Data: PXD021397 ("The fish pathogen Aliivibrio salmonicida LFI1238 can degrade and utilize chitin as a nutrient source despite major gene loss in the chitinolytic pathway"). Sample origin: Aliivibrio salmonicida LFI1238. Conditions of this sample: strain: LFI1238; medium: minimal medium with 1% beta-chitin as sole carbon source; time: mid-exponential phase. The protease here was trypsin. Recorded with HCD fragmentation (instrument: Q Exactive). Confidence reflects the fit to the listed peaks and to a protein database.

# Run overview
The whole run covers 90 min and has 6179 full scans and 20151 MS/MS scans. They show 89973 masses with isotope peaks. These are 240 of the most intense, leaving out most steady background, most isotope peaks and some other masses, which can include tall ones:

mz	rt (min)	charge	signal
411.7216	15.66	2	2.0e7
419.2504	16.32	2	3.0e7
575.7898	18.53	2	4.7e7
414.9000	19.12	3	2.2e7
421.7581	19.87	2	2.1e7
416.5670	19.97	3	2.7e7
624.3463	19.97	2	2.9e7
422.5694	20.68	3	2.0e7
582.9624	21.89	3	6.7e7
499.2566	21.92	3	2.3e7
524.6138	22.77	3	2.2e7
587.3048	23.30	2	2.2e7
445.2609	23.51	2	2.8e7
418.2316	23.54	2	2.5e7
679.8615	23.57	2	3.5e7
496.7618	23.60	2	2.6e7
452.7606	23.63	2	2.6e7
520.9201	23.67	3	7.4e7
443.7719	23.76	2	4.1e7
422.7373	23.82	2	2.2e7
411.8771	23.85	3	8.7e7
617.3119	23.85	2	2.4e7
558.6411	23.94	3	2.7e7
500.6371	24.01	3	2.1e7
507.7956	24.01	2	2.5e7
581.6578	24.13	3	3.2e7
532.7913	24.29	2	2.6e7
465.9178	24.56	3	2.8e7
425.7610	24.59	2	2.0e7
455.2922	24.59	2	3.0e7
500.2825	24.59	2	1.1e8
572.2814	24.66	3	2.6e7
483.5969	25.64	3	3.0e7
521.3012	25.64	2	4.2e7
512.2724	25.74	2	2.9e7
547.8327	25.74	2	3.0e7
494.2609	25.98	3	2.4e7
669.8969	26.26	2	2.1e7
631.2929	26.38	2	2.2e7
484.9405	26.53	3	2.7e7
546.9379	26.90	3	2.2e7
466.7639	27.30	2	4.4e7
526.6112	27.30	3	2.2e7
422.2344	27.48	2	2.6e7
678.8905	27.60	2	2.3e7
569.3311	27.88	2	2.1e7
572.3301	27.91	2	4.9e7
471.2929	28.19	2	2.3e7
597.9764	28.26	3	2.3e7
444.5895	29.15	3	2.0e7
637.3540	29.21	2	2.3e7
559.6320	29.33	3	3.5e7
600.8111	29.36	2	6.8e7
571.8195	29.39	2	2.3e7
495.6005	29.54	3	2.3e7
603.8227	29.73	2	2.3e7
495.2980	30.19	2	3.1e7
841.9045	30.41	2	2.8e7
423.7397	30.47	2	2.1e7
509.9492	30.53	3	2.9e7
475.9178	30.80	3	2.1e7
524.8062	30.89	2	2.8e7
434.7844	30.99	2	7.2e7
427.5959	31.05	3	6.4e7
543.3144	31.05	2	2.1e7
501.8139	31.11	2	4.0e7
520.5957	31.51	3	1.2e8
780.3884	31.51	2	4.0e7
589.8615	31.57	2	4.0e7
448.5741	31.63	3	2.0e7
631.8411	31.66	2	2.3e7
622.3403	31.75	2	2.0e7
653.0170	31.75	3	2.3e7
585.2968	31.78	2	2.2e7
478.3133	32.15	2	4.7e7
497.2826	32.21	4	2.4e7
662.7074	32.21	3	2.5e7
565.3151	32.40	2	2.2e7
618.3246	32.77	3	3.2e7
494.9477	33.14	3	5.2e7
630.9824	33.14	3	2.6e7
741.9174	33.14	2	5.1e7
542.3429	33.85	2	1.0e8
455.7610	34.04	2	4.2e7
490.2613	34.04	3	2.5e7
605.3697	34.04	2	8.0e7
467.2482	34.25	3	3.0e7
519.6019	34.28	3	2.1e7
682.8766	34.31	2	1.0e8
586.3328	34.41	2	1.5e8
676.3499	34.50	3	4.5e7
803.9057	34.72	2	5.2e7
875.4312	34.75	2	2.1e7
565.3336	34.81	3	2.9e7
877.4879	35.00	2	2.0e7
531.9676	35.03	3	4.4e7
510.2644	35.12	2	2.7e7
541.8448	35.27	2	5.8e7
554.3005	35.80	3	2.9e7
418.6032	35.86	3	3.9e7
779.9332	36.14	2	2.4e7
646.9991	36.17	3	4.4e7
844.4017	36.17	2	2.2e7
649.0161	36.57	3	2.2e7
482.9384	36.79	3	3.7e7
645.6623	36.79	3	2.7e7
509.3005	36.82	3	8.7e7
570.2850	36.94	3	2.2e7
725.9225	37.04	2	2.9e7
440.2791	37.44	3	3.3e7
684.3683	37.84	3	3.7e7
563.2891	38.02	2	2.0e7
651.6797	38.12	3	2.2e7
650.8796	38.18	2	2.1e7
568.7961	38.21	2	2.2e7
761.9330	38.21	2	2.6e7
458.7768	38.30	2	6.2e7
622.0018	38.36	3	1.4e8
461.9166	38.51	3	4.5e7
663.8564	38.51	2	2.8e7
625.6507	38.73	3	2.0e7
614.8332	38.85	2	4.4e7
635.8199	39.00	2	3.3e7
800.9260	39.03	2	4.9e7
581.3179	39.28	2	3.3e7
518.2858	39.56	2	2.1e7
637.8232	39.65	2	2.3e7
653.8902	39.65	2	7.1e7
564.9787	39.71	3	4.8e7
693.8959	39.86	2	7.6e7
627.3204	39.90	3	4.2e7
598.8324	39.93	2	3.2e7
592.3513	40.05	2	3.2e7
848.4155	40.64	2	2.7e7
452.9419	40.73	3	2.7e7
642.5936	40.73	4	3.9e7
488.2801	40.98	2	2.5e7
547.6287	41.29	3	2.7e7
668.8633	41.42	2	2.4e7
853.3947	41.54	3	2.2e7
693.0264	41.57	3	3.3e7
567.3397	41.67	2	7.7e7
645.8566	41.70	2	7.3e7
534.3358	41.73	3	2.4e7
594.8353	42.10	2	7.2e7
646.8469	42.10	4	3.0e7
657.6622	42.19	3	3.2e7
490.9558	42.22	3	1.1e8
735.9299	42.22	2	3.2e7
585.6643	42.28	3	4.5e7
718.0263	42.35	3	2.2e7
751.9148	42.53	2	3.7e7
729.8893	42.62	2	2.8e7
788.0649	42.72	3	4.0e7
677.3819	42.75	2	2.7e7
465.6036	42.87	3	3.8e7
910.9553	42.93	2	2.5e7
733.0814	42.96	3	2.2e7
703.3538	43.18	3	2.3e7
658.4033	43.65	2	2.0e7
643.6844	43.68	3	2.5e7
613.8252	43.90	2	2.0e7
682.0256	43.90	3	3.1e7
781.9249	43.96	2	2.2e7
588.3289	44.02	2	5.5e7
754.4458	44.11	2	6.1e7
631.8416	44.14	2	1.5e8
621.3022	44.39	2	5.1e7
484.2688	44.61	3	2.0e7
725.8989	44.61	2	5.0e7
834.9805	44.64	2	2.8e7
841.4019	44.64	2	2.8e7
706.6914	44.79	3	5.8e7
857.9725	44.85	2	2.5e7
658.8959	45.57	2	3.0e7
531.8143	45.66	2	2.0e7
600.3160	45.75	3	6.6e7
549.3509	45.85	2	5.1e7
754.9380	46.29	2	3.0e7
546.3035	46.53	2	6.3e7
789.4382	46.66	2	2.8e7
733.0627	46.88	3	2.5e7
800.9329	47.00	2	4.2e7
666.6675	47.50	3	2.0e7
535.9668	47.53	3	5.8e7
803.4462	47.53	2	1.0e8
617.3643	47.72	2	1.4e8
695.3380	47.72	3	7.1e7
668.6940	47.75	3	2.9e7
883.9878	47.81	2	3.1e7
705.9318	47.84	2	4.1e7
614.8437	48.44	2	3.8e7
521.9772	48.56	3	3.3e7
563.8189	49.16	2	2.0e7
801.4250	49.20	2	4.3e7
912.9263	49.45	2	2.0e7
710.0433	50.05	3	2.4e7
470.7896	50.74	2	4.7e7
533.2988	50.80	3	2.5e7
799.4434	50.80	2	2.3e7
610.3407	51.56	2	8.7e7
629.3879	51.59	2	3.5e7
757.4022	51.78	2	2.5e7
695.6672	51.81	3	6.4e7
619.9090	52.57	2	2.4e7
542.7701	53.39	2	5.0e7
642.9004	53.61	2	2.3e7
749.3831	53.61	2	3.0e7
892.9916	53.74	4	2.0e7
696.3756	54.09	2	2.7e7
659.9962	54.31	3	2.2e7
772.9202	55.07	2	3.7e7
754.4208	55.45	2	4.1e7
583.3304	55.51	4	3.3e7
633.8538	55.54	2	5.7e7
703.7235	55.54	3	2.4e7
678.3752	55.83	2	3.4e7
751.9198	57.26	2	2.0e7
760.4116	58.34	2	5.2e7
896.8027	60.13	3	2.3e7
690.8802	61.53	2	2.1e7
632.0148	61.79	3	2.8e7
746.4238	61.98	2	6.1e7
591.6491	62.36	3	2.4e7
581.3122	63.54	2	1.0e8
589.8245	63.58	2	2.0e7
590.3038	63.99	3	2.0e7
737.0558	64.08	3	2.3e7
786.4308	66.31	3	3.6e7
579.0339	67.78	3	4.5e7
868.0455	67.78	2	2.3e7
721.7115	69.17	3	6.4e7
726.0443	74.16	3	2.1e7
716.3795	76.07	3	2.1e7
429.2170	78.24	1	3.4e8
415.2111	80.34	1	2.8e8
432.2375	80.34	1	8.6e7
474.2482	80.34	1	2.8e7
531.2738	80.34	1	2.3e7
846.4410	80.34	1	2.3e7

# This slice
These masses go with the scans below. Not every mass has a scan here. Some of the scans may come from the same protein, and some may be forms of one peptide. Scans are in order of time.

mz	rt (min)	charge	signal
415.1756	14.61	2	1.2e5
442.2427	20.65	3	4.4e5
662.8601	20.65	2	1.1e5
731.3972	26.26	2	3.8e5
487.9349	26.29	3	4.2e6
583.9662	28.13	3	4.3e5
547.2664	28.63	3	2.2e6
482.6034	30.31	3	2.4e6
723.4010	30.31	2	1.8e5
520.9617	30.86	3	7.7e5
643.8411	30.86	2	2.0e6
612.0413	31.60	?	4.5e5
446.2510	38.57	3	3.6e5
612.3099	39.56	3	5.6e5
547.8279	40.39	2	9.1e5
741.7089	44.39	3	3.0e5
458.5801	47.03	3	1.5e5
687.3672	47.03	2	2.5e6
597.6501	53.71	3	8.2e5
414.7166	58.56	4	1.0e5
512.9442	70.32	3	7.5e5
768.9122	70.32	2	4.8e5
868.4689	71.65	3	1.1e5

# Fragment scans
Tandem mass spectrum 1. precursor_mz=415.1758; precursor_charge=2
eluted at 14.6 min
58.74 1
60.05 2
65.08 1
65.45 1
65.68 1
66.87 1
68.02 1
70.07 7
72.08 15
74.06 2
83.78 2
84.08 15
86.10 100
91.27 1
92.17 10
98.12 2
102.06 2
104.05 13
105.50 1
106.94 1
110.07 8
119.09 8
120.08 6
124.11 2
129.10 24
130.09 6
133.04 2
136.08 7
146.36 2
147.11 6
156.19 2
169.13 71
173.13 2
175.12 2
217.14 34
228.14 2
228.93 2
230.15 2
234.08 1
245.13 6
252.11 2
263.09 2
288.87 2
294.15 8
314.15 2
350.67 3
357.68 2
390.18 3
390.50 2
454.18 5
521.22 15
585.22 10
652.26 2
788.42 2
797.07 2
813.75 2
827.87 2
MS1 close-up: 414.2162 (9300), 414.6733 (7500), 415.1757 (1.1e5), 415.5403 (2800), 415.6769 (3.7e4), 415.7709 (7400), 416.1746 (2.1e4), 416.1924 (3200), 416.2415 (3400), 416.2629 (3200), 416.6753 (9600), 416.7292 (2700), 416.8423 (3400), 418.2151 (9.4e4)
Assigned peaks: no ion series assigned
Likeliest peptide: unknown

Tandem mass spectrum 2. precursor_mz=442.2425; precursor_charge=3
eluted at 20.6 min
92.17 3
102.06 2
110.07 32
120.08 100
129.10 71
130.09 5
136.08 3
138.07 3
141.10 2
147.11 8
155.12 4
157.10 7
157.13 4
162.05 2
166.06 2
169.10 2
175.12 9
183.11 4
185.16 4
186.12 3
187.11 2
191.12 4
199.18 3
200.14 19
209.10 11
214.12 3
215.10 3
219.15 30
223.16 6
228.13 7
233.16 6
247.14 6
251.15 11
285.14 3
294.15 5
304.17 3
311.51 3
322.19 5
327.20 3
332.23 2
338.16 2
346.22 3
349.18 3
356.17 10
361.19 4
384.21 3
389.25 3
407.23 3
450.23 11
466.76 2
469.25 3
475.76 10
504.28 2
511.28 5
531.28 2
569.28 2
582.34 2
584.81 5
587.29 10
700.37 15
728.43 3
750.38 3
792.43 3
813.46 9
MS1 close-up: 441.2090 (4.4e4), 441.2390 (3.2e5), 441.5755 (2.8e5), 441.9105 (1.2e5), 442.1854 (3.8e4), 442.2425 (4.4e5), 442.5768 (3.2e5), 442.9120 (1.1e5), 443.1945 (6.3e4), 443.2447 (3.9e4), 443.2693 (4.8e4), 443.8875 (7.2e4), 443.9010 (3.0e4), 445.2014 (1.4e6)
Assigned peaks: 110.07 [imm(H)] | 120.08 [imm(F)] | 129.10 [a2] | 157.10 [b2] | 175.12 [y1] | 209.10 [internal AH] | 219.15 [internal VF-CO] | 223.16 [internal HL-CO] | 247.14 [internal VF] | 251.15 [internal HL] | 285.14 [y5-H2O++] | 294.15 [y5++] | 304.17 [b3] | 322.19 [internal AHL] | 349.18 [y3] | 356.17 [internal FAH] | 407.23 [y7++] | 450.23 [y4] | 466.76 [y8-H2O++] | 469.25 [internal FAHL] | 475.76 [y8++] | 511.28 [y9++] | 569.28 [y5-H2O] | 584.81 [y10++] | 587.29 [y5] | 700.37 [y6] | 813.46 [y7]
Likeliest peptide: GVFAHLLHTSSR (secure, 99%)
Source protein: DNA-binding protein, putative phage protein (VSAL_I1645, B6EME6)

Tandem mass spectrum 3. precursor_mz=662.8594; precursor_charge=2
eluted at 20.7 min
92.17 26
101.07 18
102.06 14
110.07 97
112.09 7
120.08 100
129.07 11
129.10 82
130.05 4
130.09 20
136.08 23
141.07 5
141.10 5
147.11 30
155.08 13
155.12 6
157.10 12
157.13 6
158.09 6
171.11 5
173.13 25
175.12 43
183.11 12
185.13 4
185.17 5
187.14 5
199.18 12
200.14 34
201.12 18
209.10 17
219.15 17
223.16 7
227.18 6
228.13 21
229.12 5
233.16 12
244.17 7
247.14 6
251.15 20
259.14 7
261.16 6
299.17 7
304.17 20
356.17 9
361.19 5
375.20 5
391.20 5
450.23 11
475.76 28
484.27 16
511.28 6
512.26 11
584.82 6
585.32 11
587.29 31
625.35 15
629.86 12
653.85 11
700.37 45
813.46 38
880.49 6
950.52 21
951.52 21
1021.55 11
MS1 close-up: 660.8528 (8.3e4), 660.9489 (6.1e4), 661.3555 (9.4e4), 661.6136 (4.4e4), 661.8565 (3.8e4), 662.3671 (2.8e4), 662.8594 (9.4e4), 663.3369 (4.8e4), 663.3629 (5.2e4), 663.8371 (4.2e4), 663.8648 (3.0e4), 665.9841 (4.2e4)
The same neutral mass as scan 2, in a different charge state and at about the same time. Recurring here: that scan's y1, y4, y5, y6, y7, y8++, y9++ and y10++.
Assigned peaks: 110.07 [imm(H)] | 112.09 [imm(R-NH3)] | 120.08 [imm(F)] | 129.10 [a2] | 157.10 [b2] | 158.09 [y1-NH3] | 175.12 [y1] | 199.18 [internal LL-CO] | 209.10 [internal AH] | 219.15 [internal VF-CO] | 223.16 [internal HL-CO] | 227.18 [internal LL] | 247.14 [internal VF] | 251.15 [internal HL] | 304.17 [b3] | 356.17 [internal FAH] | 375.20 [b4] | 450.23 [y4] | 475.76 [y8++] | 484.27 [a5] | 511.28 [y9++] | 512.26 [b5] | 584.82 [y10++] | 587.29 [y5] | 625.35 [b6] | 653.85 [precursor-H2O++] | 700.37 [y6] | 813.46 [y7] | 950.52 [y8] | 951.52 [y8 isotope] | 1021.55 [y9]
Likeliest peptide: GVFAHLLHTSSR (secure, 99%)
Source protein: DNA-binding protein, putative phage protein (VSAL_I1645, B6EME6)

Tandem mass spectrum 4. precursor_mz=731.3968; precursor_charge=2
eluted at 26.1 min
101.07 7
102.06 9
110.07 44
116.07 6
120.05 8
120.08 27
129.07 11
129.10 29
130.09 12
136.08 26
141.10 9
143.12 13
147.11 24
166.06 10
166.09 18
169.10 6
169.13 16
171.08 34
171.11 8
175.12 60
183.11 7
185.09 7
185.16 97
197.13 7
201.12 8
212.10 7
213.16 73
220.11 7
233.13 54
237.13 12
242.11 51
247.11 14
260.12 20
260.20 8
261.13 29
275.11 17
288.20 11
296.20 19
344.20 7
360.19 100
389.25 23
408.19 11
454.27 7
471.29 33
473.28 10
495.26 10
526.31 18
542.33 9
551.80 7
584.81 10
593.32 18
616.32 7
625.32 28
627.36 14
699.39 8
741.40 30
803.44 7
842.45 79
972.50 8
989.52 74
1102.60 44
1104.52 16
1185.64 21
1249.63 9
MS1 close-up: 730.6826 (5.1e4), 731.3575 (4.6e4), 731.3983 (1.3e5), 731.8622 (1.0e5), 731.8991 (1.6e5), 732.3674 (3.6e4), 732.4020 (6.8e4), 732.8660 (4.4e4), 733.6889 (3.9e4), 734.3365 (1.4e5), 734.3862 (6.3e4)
Assigned peaks: 110.07 [imm(H)] | 120.08 [imm(F)] | 175.12 [y1] | 185.16 [a2] | 213.16 [b2] | 233.13 [internal M(+15.99)L-CO] | 247.11 [internal VM(+15.99)] | 261.13 [internal M(+15.99)L] | 288.20 [y2] | 296.20 [b3-CH4SO] | 360.19 [b3] | 389.25 [y3] | 408.19 [internal M(+15.99)LF] | 473.28 [b4] | 495.26 [y8++] | 526.31 [y4] | 551.80 [y9++] | 593.32 [y10-CH4SO++] | 616.32 [y10-H2O++] | 625.32 [y10++] | 627.36 [y5] | 699.39 [precursor-CH4SO++] | 741.40 [y6] | 842.45 [y7] | 972.50 [y8-NH3] | 989.52 [y8] | 1102.60 [y9] | 1185.64 [y10-CH4SO] | 1249.63 [y10]
Likeliest peptide: LVM(+15.99)LFTNTHTIR (secure, 99%)
Source protein: Lysine--tRNA ligase (lysS, B6EMX2)

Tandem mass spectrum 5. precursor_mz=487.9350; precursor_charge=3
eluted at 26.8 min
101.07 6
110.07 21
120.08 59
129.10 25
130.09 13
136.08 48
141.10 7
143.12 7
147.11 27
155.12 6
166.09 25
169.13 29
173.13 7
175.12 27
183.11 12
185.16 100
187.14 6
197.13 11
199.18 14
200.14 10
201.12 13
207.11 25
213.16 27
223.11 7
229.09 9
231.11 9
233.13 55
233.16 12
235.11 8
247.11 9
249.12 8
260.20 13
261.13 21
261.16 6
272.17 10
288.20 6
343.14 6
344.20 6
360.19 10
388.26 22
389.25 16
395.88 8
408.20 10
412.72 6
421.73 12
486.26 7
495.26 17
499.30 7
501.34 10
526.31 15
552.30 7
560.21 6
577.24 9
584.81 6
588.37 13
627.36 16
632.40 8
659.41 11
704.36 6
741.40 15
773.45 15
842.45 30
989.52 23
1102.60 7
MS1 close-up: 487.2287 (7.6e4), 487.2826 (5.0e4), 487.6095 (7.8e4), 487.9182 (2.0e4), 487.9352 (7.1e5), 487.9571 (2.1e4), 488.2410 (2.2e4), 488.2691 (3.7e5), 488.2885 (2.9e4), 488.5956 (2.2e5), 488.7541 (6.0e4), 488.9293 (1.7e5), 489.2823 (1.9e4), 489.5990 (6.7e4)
Same neutral mass as scan 4, at another charge. The peaks in common include scan 4's y3, y4, y5, y6, y7, y8, y8++ and y9.
Assigned peaks: 110.07 [imm(H)] | 120.08 [imm(F)] | 175.12 [y1] | 185.16 [a2] | 213.16 [b2] | 231.11 [internal FT-H2O] | 233.13 [internal M(+15.99)L-CO] | 233.16 [internal LF-CO] | 247.11 [internal VM(+15.99)] | 249.12 [internal FT] | 261.13 [internal M(+15.99)L] | 261.16 [internal LF] | 288.20 [y2] | 360.19 [b3] | 389.25 [y3] | 408.20 [internal M(+15.99)LF] | 412.72 [y7-H2O++] | 421.73 [y7++] | 486.26 [y8-H2O++] | 495.26 [y8++] | 526.31 [y4] | 627.36 [y5] | 741.40 [y6] | 842.45 [y7] | 989.52 [y8] | 1102.60 [y9]
Likeliest peptide: LVM(+15.99)LFTNTHTIR (secure, 99%)
Source protein: Lysine--tRNA ligase (lysS, B6EMX2)

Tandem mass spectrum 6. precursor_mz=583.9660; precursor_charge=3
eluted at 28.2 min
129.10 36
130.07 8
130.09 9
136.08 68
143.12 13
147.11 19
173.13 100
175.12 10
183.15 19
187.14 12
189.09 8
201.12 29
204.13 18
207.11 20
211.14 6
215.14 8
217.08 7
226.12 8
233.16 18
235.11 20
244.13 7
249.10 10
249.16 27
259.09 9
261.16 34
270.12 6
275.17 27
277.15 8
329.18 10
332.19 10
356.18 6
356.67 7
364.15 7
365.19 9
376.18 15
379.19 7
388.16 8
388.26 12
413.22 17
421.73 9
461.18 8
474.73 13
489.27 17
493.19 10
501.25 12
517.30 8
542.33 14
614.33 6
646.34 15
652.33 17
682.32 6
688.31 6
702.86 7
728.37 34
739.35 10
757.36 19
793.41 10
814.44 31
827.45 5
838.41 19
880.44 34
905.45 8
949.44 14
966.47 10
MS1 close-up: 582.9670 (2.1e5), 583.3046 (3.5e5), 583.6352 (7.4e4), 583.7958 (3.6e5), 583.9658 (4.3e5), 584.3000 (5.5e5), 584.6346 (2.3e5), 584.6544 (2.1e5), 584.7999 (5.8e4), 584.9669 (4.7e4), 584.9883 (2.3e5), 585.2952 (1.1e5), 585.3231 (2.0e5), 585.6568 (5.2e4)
Assigned peaks: 129.10 [y1-H2O] | 130.09 [y1-NH3] | 136.08 [imm(Y)] | 147.11 [y1] | 204.13 [y2] | 249.16 [a2] | 275.17 [y3] | 277.15 [b2] | 329.18 [internal NTI] | 364.15 [internal SFE] | 379.19 [b6++] | 388.26 [y4] | 493.19 [internal SFEE] | 517.30 [y5] | 646.34 [y6] | 728.37 [y13-H2O++] | 739.35 [b6-H2O] | 757.36 [b6] | 793.41 [y7] | 880.44 [y8]
Likeliest peptide: YLQHNTISFEEIAGK (secure, 99%)
Source protein: DNA polymerase I (polA, B6EPK8)
Further peaks fit a co-eluting peptide: YSHIINPITGNPIANK, 3+, precursor 584.65. Ions: 261.16 [y2] | 332.19 [y3] | 388.16 [b3] | 501.25 [b4] | 542.33 [y5] | 614.33 [b5] | 814.44 [y8]

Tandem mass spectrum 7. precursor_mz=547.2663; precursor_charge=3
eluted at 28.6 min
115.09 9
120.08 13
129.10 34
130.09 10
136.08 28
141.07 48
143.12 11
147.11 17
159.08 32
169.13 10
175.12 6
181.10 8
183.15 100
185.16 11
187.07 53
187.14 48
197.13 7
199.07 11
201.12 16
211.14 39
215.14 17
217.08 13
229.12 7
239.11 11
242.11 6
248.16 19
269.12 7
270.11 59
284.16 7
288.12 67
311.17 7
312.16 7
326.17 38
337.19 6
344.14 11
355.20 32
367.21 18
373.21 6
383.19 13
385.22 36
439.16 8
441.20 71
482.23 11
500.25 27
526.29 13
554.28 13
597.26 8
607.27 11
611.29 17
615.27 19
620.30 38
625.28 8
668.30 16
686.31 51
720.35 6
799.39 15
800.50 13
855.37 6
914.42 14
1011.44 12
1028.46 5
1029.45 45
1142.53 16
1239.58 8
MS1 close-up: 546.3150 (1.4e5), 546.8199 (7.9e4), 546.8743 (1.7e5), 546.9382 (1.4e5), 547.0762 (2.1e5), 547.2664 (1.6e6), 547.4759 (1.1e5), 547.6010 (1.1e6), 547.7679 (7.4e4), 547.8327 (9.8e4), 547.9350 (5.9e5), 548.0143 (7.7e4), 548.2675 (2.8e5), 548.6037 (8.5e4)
Assigned peaks: no ion series assigned
Likeliest peptide: unassigned

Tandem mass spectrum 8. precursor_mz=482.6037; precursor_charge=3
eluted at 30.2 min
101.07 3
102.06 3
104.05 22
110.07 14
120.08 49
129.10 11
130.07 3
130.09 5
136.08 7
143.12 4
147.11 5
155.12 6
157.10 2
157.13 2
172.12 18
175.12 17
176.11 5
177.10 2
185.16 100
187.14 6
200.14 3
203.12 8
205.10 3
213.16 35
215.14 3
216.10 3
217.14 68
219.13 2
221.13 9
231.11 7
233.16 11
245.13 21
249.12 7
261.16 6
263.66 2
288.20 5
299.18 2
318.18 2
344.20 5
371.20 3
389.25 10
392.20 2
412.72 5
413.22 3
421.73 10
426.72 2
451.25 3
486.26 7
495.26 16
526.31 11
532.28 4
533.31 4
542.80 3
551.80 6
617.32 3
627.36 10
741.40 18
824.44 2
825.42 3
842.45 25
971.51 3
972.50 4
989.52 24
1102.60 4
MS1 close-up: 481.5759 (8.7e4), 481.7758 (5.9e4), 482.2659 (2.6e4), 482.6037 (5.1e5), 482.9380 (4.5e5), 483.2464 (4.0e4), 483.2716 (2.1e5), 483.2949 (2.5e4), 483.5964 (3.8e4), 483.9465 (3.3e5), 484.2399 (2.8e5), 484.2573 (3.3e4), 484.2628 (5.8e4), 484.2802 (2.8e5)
Against scan 4, this peptide measures about 15.99 Da lighter. The peaks in common include that scan's y4, y5, y6, y7, y8, y8++, y9 and y9++. Shifted by that mass, divided by the ion's charge: scan 4's b3 to 344.20, y10++ to 617.32.
Assigned peaks: 104.05 [imm(M)] | 110.07 [imm(H)] | 120.08 [imm(F)] | 175.12 [y1] | 185.16 [a2] | 187.14 [internal TI-CO] | 203.12 [internal VM-CO] | 213.16 [b2] | 215.14 [internal TI] | 216.10 [internal TN] | 217.14 [internal ML-CO] | 221.13 [internal FT-CO] | 231.11 [internal VM] | 233.16 [internal LF-CO] | 245.13 [internal ML] | 249.12 [internal FT] | 261.16 [internal LF] | 263.66 [y4++] | 288.20 [y2] | 344.20 [b3] | 371.20 [y6++] | 389.25 [y3] | 392.20 [internal MLF] | 412.72 [y7-H2O++] | 413.22 [y7-NH3++] | 421.73 [y7++] | 486.26 [y8-H2O++] | 495.26 [y8++] | 526.31 [y4] | 542.80 [y9-H2O++] | 551.80 [y9++] | 617.32 [y10++] | 627.36 [y5] | 741.40 [y6] | 824.44 [y7-H2O] | 825.42 [y7-NH3] | 842.45 [y7] | 971.51 [y8-H2O] | 972.50 [y8-NH3] | 989.52 [y8] | 1102.60 [y9]
Likeliest peptide: LVMLFTNTHTIR (secure, 99%)
Source protein: Lysine--tRNA ligase (lysS, B6EMX2)

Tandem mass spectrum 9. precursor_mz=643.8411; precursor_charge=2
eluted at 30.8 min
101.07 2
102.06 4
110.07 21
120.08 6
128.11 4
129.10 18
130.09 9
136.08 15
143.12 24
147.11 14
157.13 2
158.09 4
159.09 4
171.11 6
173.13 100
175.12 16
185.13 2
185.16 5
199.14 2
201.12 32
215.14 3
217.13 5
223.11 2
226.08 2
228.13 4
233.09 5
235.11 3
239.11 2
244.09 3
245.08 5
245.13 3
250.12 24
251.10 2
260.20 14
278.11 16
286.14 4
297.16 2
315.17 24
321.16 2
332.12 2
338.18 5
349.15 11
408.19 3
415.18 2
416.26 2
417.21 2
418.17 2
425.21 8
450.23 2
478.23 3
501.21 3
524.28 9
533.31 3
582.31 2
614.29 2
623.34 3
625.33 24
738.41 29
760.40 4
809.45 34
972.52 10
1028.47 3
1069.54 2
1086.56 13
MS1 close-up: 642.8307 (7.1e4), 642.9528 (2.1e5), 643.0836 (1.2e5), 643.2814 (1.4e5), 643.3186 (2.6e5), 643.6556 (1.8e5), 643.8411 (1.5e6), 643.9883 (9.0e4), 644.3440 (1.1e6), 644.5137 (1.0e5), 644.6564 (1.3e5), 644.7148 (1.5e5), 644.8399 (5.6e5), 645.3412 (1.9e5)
Assigned peaks: 136.08 [imm(Y)] | 157.13 [internal AL-CO] | 158.09 [y1-NH3] | 173.13 [a2] | 175.12 [y1] | 185.13 [internal AL] | 201.12 [b2] | 215.14 [internal LT] | 223.11 [internal SY-CO] | 228.13 [internal IN] | 233.09 [internal SY-H2O] | 235.11 [internal YA] | 250.12 [internal NY-CO] | 251.10 [internal SY] | 278.11 [internal NY] | 297.16 [b3-H2O] | 315.17 [b3] | 321.16 [y2-NH3] | 338.18 [y2] | 349.15 [internal NYA] | 408.19 [y3-NH3] | 425.21 [y3] | 450.23 [a4] | 478.23 [b4] | 524.28 [y4] | 625.33 [y5] | 738.41 [y6] | 809.45 [y7] | 972.52 [y8] | 1069.54 [y9-NH3] | 1086.56 [y9]
Likeliest peptide: SINYALTVSYR (secure, 99%)
Source protein: Outer membrane protein transport protein (VSAL_I2269, B6EJ27)

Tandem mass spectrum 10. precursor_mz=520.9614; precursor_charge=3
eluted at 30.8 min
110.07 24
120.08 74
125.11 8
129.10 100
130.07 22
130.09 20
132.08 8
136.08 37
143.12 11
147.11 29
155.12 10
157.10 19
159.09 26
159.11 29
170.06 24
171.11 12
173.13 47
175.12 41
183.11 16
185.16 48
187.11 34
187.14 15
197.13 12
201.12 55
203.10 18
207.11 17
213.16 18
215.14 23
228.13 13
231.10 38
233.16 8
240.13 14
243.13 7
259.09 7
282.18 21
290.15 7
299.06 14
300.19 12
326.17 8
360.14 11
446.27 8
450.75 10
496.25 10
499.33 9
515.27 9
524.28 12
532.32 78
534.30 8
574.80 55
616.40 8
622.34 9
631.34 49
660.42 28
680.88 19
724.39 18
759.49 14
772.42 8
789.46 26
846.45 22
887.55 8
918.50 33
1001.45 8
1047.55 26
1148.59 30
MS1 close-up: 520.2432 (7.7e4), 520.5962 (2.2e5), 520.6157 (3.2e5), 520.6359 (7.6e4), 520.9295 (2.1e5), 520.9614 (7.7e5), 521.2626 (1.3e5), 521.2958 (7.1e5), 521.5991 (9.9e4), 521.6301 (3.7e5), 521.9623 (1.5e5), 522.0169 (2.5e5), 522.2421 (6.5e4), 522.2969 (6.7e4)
Assigned peaks: 120.08 [imm(F)] | 159.11 [internal SV-CO] | 173.13 [a2] | 175.12 [y1] | 183.11 [b2-H2O] | 185.16 [internal VL-CO] | 187.11 [internal SV] | 187.14 [internal LT-CO] | 197.13 [internal LT-H2O] | 201.12 [b2] | 203.10 [internal TE-CO] | 213.16 [internal VL] | 215.14 [internal LT] | 231.10 [internal TE] | 259.09 [internal EE] | 282.18 [b3-H2O] | 300.19 [b3] | 360.14 [internal TEE] | 450.75 [y7-H2O++] | 524.28 [y8++] | 532.32 [y4] | 574.80 [y9++] | 622.34 [y10-H2O++] | 631.34 [y10++] | 660.42 [y5] | 680.88 [y11++] | 724.39 [y12++] | 789.46 [y6] | 918.50 [y7] | 1047.55 [y8] | 1148.59 [y9]
Likeliest peptide: LSVLTEEEKPFLR (secure, 99%)
Source protein: Phospholipid/glycerol acyltransferase domain-containing protein (VSAL_II0611, B6ERN2)

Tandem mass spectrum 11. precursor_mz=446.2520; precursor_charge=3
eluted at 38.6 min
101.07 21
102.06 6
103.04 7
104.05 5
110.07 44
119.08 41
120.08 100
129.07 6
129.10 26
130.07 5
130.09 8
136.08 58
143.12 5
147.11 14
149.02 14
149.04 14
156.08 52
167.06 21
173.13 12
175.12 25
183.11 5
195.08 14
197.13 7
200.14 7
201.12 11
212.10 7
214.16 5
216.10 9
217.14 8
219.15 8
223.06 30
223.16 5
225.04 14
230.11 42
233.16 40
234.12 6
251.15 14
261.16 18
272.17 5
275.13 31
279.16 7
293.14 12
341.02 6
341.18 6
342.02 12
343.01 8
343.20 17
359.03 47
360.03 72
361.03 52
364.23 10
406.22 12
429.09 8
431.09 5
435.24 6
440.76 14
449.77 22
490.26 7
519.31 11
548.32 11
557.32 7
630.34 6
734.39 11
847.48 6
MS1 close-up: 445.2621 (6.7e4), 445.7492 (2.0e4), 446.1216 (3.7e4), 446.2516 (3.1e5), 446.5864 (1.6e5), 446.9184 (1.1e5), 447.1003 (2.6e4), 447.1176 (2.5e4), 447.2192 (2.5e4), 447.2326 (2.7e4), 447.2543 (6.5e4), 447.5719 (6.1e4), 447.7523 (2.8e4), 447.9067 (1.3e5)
Assigned peaks: 101.07 [imm(Q)] | 110.07 [imm(H)] | 120.08 [imm(F)] | 156.08 [y1] | 212.10 [b2-H2O] | 230.11 [b2] | 275.13 [y2-H2O] | 293.14 [y2] | 343.20 [b3] | 364.23 [internal ILH] | 406.22 [y3] | 490.26 [b4] | 519.31 [y4] | 630.34 [y5-NH3] | 734.39 [y6] | 847.48 [y7]
Likeliest peptide: TQLFLSQILHH (secure, 99%)
Source protein: General L-amino acid transport ATP-binding subunit (aapP, B6EHS6)

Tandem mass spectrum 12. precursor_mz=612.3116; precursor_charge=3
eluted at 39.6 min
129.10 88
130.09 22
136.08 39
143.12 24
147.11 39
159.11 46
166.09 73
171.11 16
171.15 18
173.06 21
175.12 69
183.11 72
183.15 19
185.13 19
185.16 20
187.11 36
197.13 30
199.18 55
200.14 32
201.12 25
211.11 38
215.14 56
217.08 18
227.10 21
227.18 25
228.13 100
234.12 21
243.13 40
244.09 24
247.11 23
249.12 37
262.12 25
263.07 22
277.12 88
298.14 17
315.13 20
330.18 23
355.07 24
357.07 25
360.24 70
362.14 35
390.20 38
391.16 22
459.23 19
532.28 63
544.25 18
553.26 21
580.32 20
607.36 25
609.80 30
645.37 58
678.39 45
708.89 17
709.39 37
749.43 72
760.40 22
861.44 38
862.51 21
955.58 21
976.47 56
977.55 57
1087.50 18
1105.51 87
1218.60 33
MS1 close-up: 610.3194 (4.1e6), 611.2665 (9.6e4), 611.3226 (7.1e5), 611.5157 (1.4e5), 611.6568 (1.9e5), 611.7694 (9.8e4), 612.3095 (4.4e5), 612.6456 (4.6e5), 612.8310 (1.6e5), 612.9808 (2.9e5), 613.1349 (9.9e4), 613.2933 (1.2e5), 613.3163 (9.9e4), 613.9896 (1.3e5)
Assigned peaks: 175.12 [y1] | 200.14 [a2] | 211.11 [b2-NH3] | 228.13 [b2] | 360.24 [y3] | 390.20 [internal FEL] | 391.16 [internal NFE] | 532.28 [y5] | 544.25 [y10-H2O++] | 553.26 [y10++] | 609.80 [y11++] | 645.37 [y6] | 760.40 [y7] | 861.44 [y8] | 976.47 [y9] | 1087.50 [y10-H2O] | 1105.51 [y10] | 1218.60 [y11]
Likeliest peptide: LNFELIEDTDLGDGKR (secure, 99%)
Source protein: VOC domain-containing protein (VSAL_I1404, B6EKR6)

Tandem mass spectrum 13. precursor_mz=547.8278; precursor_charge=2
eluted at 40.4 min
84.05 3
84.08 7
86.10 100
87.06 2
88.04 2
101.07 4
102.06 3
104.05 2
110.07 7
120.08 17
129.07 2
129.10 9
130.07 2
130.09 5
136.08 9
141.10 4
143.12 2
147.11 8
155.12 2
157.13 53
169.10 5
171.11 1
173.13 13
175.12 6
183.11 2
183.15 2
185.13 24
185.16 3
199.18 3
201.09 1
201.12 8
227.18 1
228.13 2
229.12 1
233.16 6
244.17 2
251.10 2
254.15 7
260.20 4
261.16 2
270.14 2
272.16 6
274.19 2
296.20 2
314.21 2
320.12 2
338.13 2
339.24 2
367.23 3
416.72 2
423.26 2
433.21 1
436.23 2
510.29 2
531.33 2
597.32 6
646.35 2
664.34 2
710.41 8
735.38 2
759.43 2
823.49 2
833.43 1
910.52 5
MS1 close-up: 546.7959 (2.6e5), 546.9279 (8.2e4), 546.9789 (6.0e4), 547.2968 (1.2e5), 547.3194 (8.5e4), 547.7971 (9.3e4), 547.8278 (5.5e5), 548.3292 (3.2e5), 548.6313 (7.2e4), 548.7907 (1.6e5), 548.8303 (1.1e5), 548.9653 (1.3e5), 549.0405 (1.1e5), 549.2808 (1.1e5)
Assigned peaks: 84.08 [imm(K-NH3)] | 86.10 [imm(L/I)] | 129.10 [y1-H2O] | 130.09 [y1-NH3] | 136.08 [imm(Y)] | 147.11 [y1] | 157.13 [a2] | 173.13 [internal LS-CO] | 183.11 [internal LS-H2O] | 185.13 [b2] | 199.18 [internal LL-CO] | 201.12 [internal LS] | 227.18 [internal LL] | 244.17 [a3] | 251.10 [internal SY] | 254.15 [b3-H2O] | 260.20 [y2] | 272.16 [b3] | 296.20 [internal LSL-H2O] | 314.21 [internal LSL] | 320.12 [internal SSY-H2O] | 338.13 [internal SSY] | 367.23 [b4-H2O] | 423.26 [y3] | 510.29 [y4] | 597.32 [y5] | 710.41 [y6] | 823.49 [y7] | 910.52 [y8]
Likeliest peptide: ALSLLSSYIK (secure, 99%)
Source protein: Phospholipid/glycerol acyltransferase domain-containing protein (VSAL_II0611, B6ERN2)

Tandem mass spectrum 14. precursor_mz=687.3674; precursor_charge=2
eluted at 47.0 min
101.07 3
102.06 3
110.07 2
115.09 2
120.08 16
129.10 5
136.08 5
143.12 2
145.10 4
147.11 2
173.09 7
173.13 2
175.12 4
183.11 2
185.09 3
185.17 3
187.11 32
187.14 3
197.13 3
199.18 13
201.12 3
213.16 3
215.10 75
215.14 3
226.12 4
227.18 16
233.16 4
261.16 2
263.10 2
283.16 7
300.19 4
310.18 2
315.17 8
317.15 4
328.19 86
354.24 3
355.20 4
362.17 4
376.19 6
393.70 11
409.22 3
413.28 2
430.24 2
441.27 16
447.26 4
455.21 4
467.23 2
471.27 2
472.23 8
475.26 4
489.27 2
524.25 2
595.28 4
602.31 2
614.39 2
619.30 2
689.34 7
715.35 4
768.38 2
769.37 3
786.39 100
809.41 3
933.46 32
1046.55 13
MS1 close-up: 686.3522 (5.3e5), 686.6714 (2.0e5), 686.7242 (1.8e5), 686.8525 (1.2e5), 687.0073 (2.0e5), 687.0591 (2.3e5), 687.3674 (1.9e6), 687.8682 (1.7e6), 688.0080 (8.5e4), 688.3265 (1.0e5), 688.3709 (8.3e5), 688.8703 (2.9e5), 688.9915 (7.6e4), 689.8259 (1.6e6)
Assigned peaks: 101.07 [imm(Q)] | 120.08 [imm(F)] | 185.09 [internal PS] | 185.17 [internal VI-CO] | 187.11 [a2] | 199.18 [internal IL-CO] | 213.16 [internal VI] | 215.10 [b2] | 226.12 [internal PQ] | 227.18 [internal IL] | 233.16 [internal LF-CO] | 261.16 [internal LF] | 300.19 [a3] | 310.18 [b3-H2O] | 315.17 [y3] | 328.19 [b3] | 393.70 [y7++] | 413.28 [a4] | 441.27 [b4] | 467.23 [y8++] | 471.27 [y4] | 472.23 [internal PSMR] | 602.31 [y5] | 689.34 [y6] | 768.38 [y7-H2O] | 769.37 [y7-NH3] | 786.39 [y7] | 933.46 [y8] | 1046.55 [y9]
Likeliest peptide: DVILFPSMRPQA (secure, 99%)
Source protein: Lysine--tRNA ligase (lysS, B6EMX2)
Further peaks fit a co-eluting peptide: ADESFKTDEIITLADFSR, 3+, precursor 686.67. Ions: 175.12 [y1] | 409.22 [y3] | 524.25 [y4] | 595.28 [y5] | 809.41 [y7]

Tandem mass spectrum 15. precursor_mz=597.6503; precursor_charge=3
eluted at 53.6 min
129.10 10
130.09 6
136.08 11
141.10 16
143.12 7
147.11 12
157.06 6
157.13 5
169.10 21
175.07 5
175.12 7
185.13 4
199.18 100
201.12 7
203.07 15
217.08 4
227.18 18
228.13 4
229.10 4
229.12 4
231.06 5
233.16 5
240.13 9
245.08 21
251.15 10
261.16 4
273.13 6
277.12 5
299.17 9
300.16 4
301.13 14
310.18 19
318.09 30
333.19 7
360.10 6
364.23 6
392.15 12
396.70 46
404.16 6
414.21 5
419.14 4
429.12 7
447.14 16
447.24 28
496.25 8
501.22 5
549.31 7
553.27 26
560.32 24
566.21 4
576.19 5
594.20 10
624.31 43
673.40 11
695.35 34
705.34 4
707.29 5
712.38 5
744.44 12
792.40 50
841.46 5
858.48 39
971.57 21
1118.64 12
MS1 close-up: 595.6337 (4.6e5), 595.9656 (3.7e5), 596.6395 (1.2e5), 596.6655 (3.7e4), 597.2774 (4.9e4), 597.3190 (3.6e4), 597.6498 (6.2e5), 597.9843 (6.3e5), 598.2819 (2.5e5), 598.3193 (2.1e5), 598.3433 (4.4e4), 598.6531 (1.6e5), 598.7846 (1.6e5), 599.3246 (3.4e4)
Assigned peaks: 129.10 [y1-H2O] | 130.09 [y1-NH3] | 136.08 [imm(Y)] | 147.11 [y1] | 199.18 [a2] | 227.18 [b2] | 299.17 [internal INA] | 310.18 [y2] | 318.09 [internal SDD] | 360.10 [internal DDE] | 364.23 [internal ILH] | 392.15 [internal DEF] | 414.21 [internal LHY] | 447.14 [internal SDDE] | 447.24 [y3] | 560.32 [y4] | 673.40 [y5] | 744.44 [y6] | 841.46 [y7-NH3] | 858.48 [y7] | 971.57 [y8] | 1118.64 [y9]
Likeliest peptide: LISDDEFINAILHYK (secure, 99%)
Source protein: Phospholipid/glycerol acyltransferase domain-containing protein (VSAL_II0611, B6ERN2)

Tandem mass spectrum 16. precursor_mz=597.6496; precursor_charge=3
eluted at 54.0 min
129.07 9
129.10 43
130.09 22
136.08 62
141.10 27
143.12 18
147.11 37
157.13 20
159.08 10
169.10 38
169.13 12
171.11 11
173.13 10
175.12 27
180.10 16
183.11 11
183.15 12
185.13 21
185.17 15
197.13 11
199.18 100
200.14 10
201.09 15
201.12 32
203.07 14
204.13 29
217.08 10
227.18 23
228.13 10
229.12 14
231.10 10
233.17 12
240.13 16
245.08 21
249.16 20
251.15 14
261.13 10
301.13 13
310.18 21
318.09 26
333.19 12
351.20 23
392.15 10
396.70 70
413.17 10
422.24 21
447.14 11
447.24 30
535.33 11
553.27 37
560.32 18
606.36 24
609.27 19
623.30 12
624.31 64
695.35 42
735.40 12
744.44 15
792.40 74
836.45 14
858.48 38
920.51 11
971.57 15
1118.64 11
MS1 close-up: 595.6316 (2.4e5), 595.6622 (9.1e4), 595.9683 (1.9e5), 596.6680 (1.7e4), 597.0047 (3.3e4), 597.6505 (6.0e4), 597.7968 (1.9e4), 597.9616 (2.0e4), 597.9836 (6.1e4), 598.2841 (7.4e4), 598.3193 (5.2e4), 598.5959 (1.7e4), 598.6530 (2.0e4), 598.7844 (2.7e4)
The same precursor as scan 15 and at about the same time. The peaks in common include scan 15's y1, y2, y3, y4, y6, y7, y8 and y9.
Assigned peaks: 129.10 [y1-H2O] | 130.09 [y1-NH3] | 136.08 [imm(Y)] | 147.11 [y1] | 199.18 [a2] | 227.18 [b2] | 310.18 [y2] | 318.09 [internal SDD] | 392.15 [internal DEF] | 447.14 [internal SDDE] | 447.24 [y3] | 560.32 [y4] | 744.44 [y6] | 858.48 [y7] | 971.57 [y8] | 1118.64 [y9]
Likeliest peptide: LISDDEFINAILHYK (secure, 99%)
Source protein: Phospholipid/glycerol acyltransferase domain-containing protein (VSAL_II0611, B6ERN2)

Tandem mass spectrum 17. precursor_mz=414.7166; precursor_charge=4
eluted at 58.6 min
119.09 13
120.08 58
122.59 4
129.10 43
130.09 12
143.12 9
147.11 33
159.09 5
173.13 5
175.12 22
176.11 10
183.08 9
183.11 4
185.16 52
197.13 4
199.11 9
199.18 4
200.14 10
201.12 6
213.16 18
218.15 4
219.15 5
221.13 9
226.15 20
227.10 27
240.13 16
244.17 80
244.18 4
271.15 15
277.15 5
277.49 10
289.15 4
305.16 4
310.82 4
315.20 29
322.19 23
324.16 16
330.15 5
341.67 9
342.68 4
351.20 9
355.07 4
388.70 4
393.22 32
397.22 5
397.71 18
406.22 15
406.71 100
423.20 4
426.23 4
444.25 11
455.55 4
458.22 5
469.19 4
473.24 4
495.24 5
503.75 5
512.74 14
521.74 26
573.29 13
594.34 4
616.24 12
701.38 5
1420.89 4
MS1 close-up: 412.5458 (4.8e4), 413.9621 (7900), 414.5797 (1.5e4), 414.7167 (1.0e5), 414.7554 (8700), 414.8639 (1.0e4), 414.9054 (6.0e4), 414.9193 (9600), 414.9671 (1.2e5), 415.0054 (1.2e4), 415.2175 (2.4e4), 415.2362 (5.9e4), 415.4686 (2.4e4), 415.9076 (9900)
Assigned peaks: no ion series assigned
Likeliest peptide: not identified

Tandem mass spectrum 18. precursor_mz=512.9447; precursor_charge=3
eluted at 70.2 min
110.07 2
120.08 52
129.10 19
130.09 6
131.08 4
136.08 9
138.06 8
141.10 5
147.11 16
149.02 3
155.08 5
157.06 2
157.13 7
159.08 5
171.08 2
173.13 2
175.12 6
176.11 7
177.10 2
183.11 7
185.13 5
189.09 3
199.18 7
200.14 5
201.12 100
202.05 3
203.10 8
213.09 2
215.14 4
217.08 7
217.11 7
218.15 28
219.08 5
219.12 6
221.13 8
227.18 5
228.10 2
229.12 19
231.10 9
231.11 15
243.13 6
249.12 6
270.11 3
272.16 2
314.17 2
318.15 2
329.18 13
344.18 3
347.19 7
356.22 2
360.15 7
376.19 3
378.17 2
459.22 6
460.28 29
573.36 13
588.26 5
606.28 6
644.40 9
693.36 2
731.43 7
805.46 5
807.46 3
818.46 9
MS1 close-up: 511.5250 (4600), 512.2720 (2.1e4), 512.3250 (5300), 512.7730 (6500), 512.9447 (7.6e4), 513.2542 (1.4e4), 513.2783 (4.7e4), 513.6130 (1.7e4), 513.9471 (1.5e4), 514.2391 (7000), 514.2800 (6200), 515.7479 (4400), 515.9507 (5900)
Assigned peaks: 120.08 [imm(F)] | 129.10 [y1-H2O] | 130.09 [y1-NH3] | 131.08 [internal SA-CO] | 147.11 [y1] | 157.13 [internal AI-CO] | 159.08 [internal SA] | 185.13 [internal AI] | 199.18 [internal II-CO] | 200.14 [y2-H2O] | 201.12 [a2] | 203.10 [internal TE-CO] | 213.09 [internal TE-H2O] | 215.14 [internal EL-CO] | 218.15 [y2] | 221.13 [internal FT-CO] | 227.18 [internal II] | 229.12 [b2] | 231.10 [internal TE] | 231.11 [internal FT-H2O] | 243.13 [internal EL] | 249.12 [internal FT] | 272.16 [internal SAI] | 314.17 [internal IEA] | 329.18 [y3-H2O] | 344.18 [internal TEL] | 347.19 [y3] | 356.22 [internal IIE] | 360.15 [internal FTE-H2O] | 376.19 [b3] | 378.17 [internal FTE] | 459.22 [b4-H2O] | 460.28 [y4] | 573.36 [y5] | 588.26 [b5-H2O] | 606.28 [b5] | 644.40 [y6] | 731.43 [y7] | 818.46 [y8]
Likeliest peptide: DLFTELSSAIIEAK (secure, 99%)
Source protein: DNA-binding protein, putative phage protein (VSAL_I1645, B6EME6)

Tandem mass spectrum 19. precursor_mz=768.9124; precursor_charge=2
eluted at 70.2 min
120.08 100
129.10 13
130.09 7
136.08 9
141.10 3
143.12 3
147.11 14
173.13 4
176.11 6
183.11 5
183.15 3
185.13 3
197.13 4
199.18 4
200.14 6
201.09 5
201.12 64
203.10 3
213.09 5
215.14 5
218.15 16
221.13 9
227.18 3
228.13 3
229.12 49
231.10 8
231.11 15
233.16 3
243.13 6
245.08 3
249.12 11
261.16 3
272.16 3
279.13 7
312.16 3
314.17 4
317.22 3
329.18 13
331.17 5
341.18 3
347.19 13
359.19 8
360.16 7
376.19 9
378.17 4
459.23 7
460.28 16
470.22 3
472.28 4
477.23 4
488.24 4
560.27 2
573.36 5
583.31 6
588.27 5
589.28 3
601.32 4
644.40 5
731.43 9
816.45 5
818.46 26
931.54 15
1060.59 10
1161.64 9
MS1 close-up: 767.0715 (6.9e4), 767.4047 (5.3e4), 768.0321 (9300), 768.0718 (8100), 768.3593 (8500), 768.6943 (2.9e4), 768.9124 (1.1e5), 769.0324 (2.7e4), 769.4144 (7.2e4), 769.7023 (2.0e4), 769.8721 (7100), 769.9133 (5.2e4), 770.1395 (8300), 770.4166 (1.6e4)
The same neutral mass as scan 18, at another charge and at about the same time. The peaks in common include that scan's y1, y2, y3, y4, y5, y6, y7 and y8.
Assigned peaks: 120.08 [imm(F)] | 129.10 [y1-H2O] | 130.09 [y1-NH3] | 147.11 [y1] | 185.13 [internal AI] | 199.18 [internal II-CO] | 200.14 [y2-H2O] | 201.09 [internal EA] | 201.12 [a2] | 203.10 [internal TE-CO] | 213.09 [internal TE-H2O] | 215.14 [internal EL-CO] | 218.15 [y2] | 221.13 [internal FT-CO] | 227.18 [internal II] | 229.12 [b2] | 231.10 [internal TE] | 231.11 [internal FT-H2O] | 233.16 [internal LF-CO] | 243.13 [internal EL] | 249.12 [internal FT] | 261.16 [internal LF] | 272.16 [internal SAI] | 314.17 [internal IEA] | 329.18 [y3-H2O] | 347.19 [y3] | 359.19 [internal LSSA] | 360.16 [internal FTE-H2O] | 376.19 [b3] | 378.17 [internal FTE] | 459.23 [b4-H2O] | 460.28 [y4] | 477.23 [b4] | 573.36 [y5] | 588.27 [b5-H2O] | 644.40 [y6] | 731.43 [y7] | 818.46 [y8] | 931.54 [y9] | 1060.59 [y10] | 1161.64 [y11]
Likeliest peptide: DLFTELSSAIIEAK (secure, 99%)
Source protein: DNA-binding protein, putative phage protein (VSAL_I1645, B6EME6)

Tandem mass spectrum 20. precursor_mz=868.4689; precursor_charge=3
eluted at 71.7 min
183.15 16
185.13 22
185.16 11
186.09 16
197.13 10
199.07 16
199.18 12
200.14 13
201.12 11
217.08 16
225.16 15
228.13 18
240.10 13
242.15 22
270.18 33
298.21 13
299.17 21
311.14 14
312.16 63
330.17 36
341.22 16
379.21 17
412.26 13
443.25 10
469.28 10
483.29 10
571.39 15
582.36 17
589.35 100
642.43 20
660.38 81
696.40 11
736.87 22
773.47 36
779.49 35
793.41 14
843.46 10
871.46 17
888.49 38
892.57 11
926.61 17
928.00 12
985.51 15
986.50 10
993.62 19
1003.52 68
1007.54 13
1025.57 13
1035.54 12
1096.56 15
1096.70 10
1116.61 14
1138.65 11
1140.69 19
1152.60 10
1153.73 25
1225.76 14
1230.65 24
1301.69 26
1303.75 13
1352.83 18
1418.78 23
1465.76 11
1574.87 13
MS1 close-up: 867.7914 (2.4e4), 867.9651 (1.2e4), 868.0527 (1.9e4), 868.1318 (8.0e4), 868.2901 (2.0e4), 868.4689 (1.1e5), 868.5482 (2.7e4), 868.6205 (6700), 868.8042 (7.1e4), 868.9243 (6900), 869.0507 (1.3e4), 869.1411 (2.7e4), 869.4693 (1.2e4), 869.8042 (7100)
Assigned peaks: 185.13 [b2] | 186.09 [internal QG] | 199.07 [internal DT-H2O] | 200.14 [internal NL-CO] | 217.08 [internal DT] | 228.13 [internal NL] | 242.15 [internal LQ] | 298.21 [b3] | 299.17 [internal LQG] | 312.16 [internal LDT-H2O] | 330.17 [internal LDT] | 379.21 [y3] | 412.26 [internal LLQG] | 443.25 [internal LDTL] | 483.29 [b5] | 582.36 [b6] | 589.35 [y5] | 660.38 [y6] | 696.40 [b8] | 773.47 [y7] | 888.49 [y8] | 985.51 [y9-H2O] | 986.50 [y9-NH3] | 1003.52 [y9] | 1007.54 [b11-H2O] | 1025.57 [b11] | 1116.61 [y10] | 1138.65 [b12] | 1230.65 [y11]
Likeliest peptide: ALLQGVGGLDTLYANLDDIAPLGFR with an M+1 precursor (secure, 99%)
Source protein: DNA polymerase I (polA, B6EPK8)

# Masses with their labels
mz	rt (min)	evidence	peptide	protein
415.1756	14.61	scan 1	not assigned	-
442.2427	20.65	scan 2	GVFAHLLHTSSR	DNA-binding protein, putative phage protein (B6EME6)
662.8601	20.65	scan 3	GVFAHLLHTSSR	DNA-binding protein, putative phage protein (B6EME6)
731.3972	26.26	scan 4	LVM(+15.99)LFTNTHTIR	lysS
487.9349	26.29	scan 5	LVM(+15.99)LFTNTHTIR	lysS
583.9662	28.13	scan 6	YLQHNTISFEEIAGK	polA
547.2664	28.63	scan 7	not assigned	-
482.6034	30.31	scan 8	LVMLFTNTHTIR	lysS
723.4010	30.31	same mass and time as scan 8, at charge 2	LVMLFTNTHTIR	lysS
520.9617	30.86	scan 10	LSVLTEEEKPFLR	Phospholipid/glycerol acyltransferase domain-containing protein (B6ERN2)
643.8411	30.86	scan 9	SINYALTVSYR	Outer membrane protein transport protein (B6EJ27)
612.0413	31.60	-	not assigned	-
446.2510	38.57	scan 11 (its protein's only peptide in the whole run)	TQLFLSQILHH	aapP (rests on one peptide)
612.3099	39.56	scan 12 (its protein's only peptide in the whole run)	LNFELIEDTDLGDGKR	VOC domain-containing protein (B6EKR6) (rests on one peptide)
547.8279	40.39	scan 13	ALSLLSSYIK	Phospholipid/glycerol acyltransferase domain-containing protein (B6ERN2)
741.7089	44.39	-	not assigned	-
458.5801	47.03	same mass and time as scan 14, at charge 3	DVILFPSMRPQA	lysS
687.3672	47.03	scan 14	DVILFPSMRPQA	lysS
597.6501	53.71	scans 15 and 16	LISDDEFINAILHYK	Phospholipid/glycerol acyltransferase domain-containing protein (B6ERN2)
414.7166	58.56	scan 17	not assigned	-
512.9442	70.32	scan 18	DLFTELSSAIIEAK	DNA-binding protein, putative phage protein (B6EME6)
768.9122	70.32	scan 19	DLFTELSSAIIEAK	DNA-binding protein, putative phage protein (B6EME6)
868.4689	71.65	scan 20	ALLQGVGGLDTLYANLDDIAPLGFR with an M+1 precursor	polA

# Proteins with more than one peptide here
- Scans 2, 3, 18 and 19: 2 peptides of DNA-binding protein, putative phage protein (VSAL_I1645, B6EME6). These scans cover residues 5-18 and 57-68 of its 104 residues.
- Scans 4, 5, 8 and 14: 2 peptides of Lysine--tRNA ligase (lysS, B6EMX2). These scans cover residues 478-501 of its 501 residues.
- Scans 6 and 20: 2 peptides of DNA polymerase I (polA, B6EPK8). These scans cover residues 203-227 and 470-484 of its 934 residues.
- Scans 10, 13, 15 and 16: 3 peptides of Phospholipid/glycerol acyltransferase domain-containing protein (VSAL_II0611, B6ERN2). These scans cover residues 25-39, 172-181 and 344-356 of its 367 residues.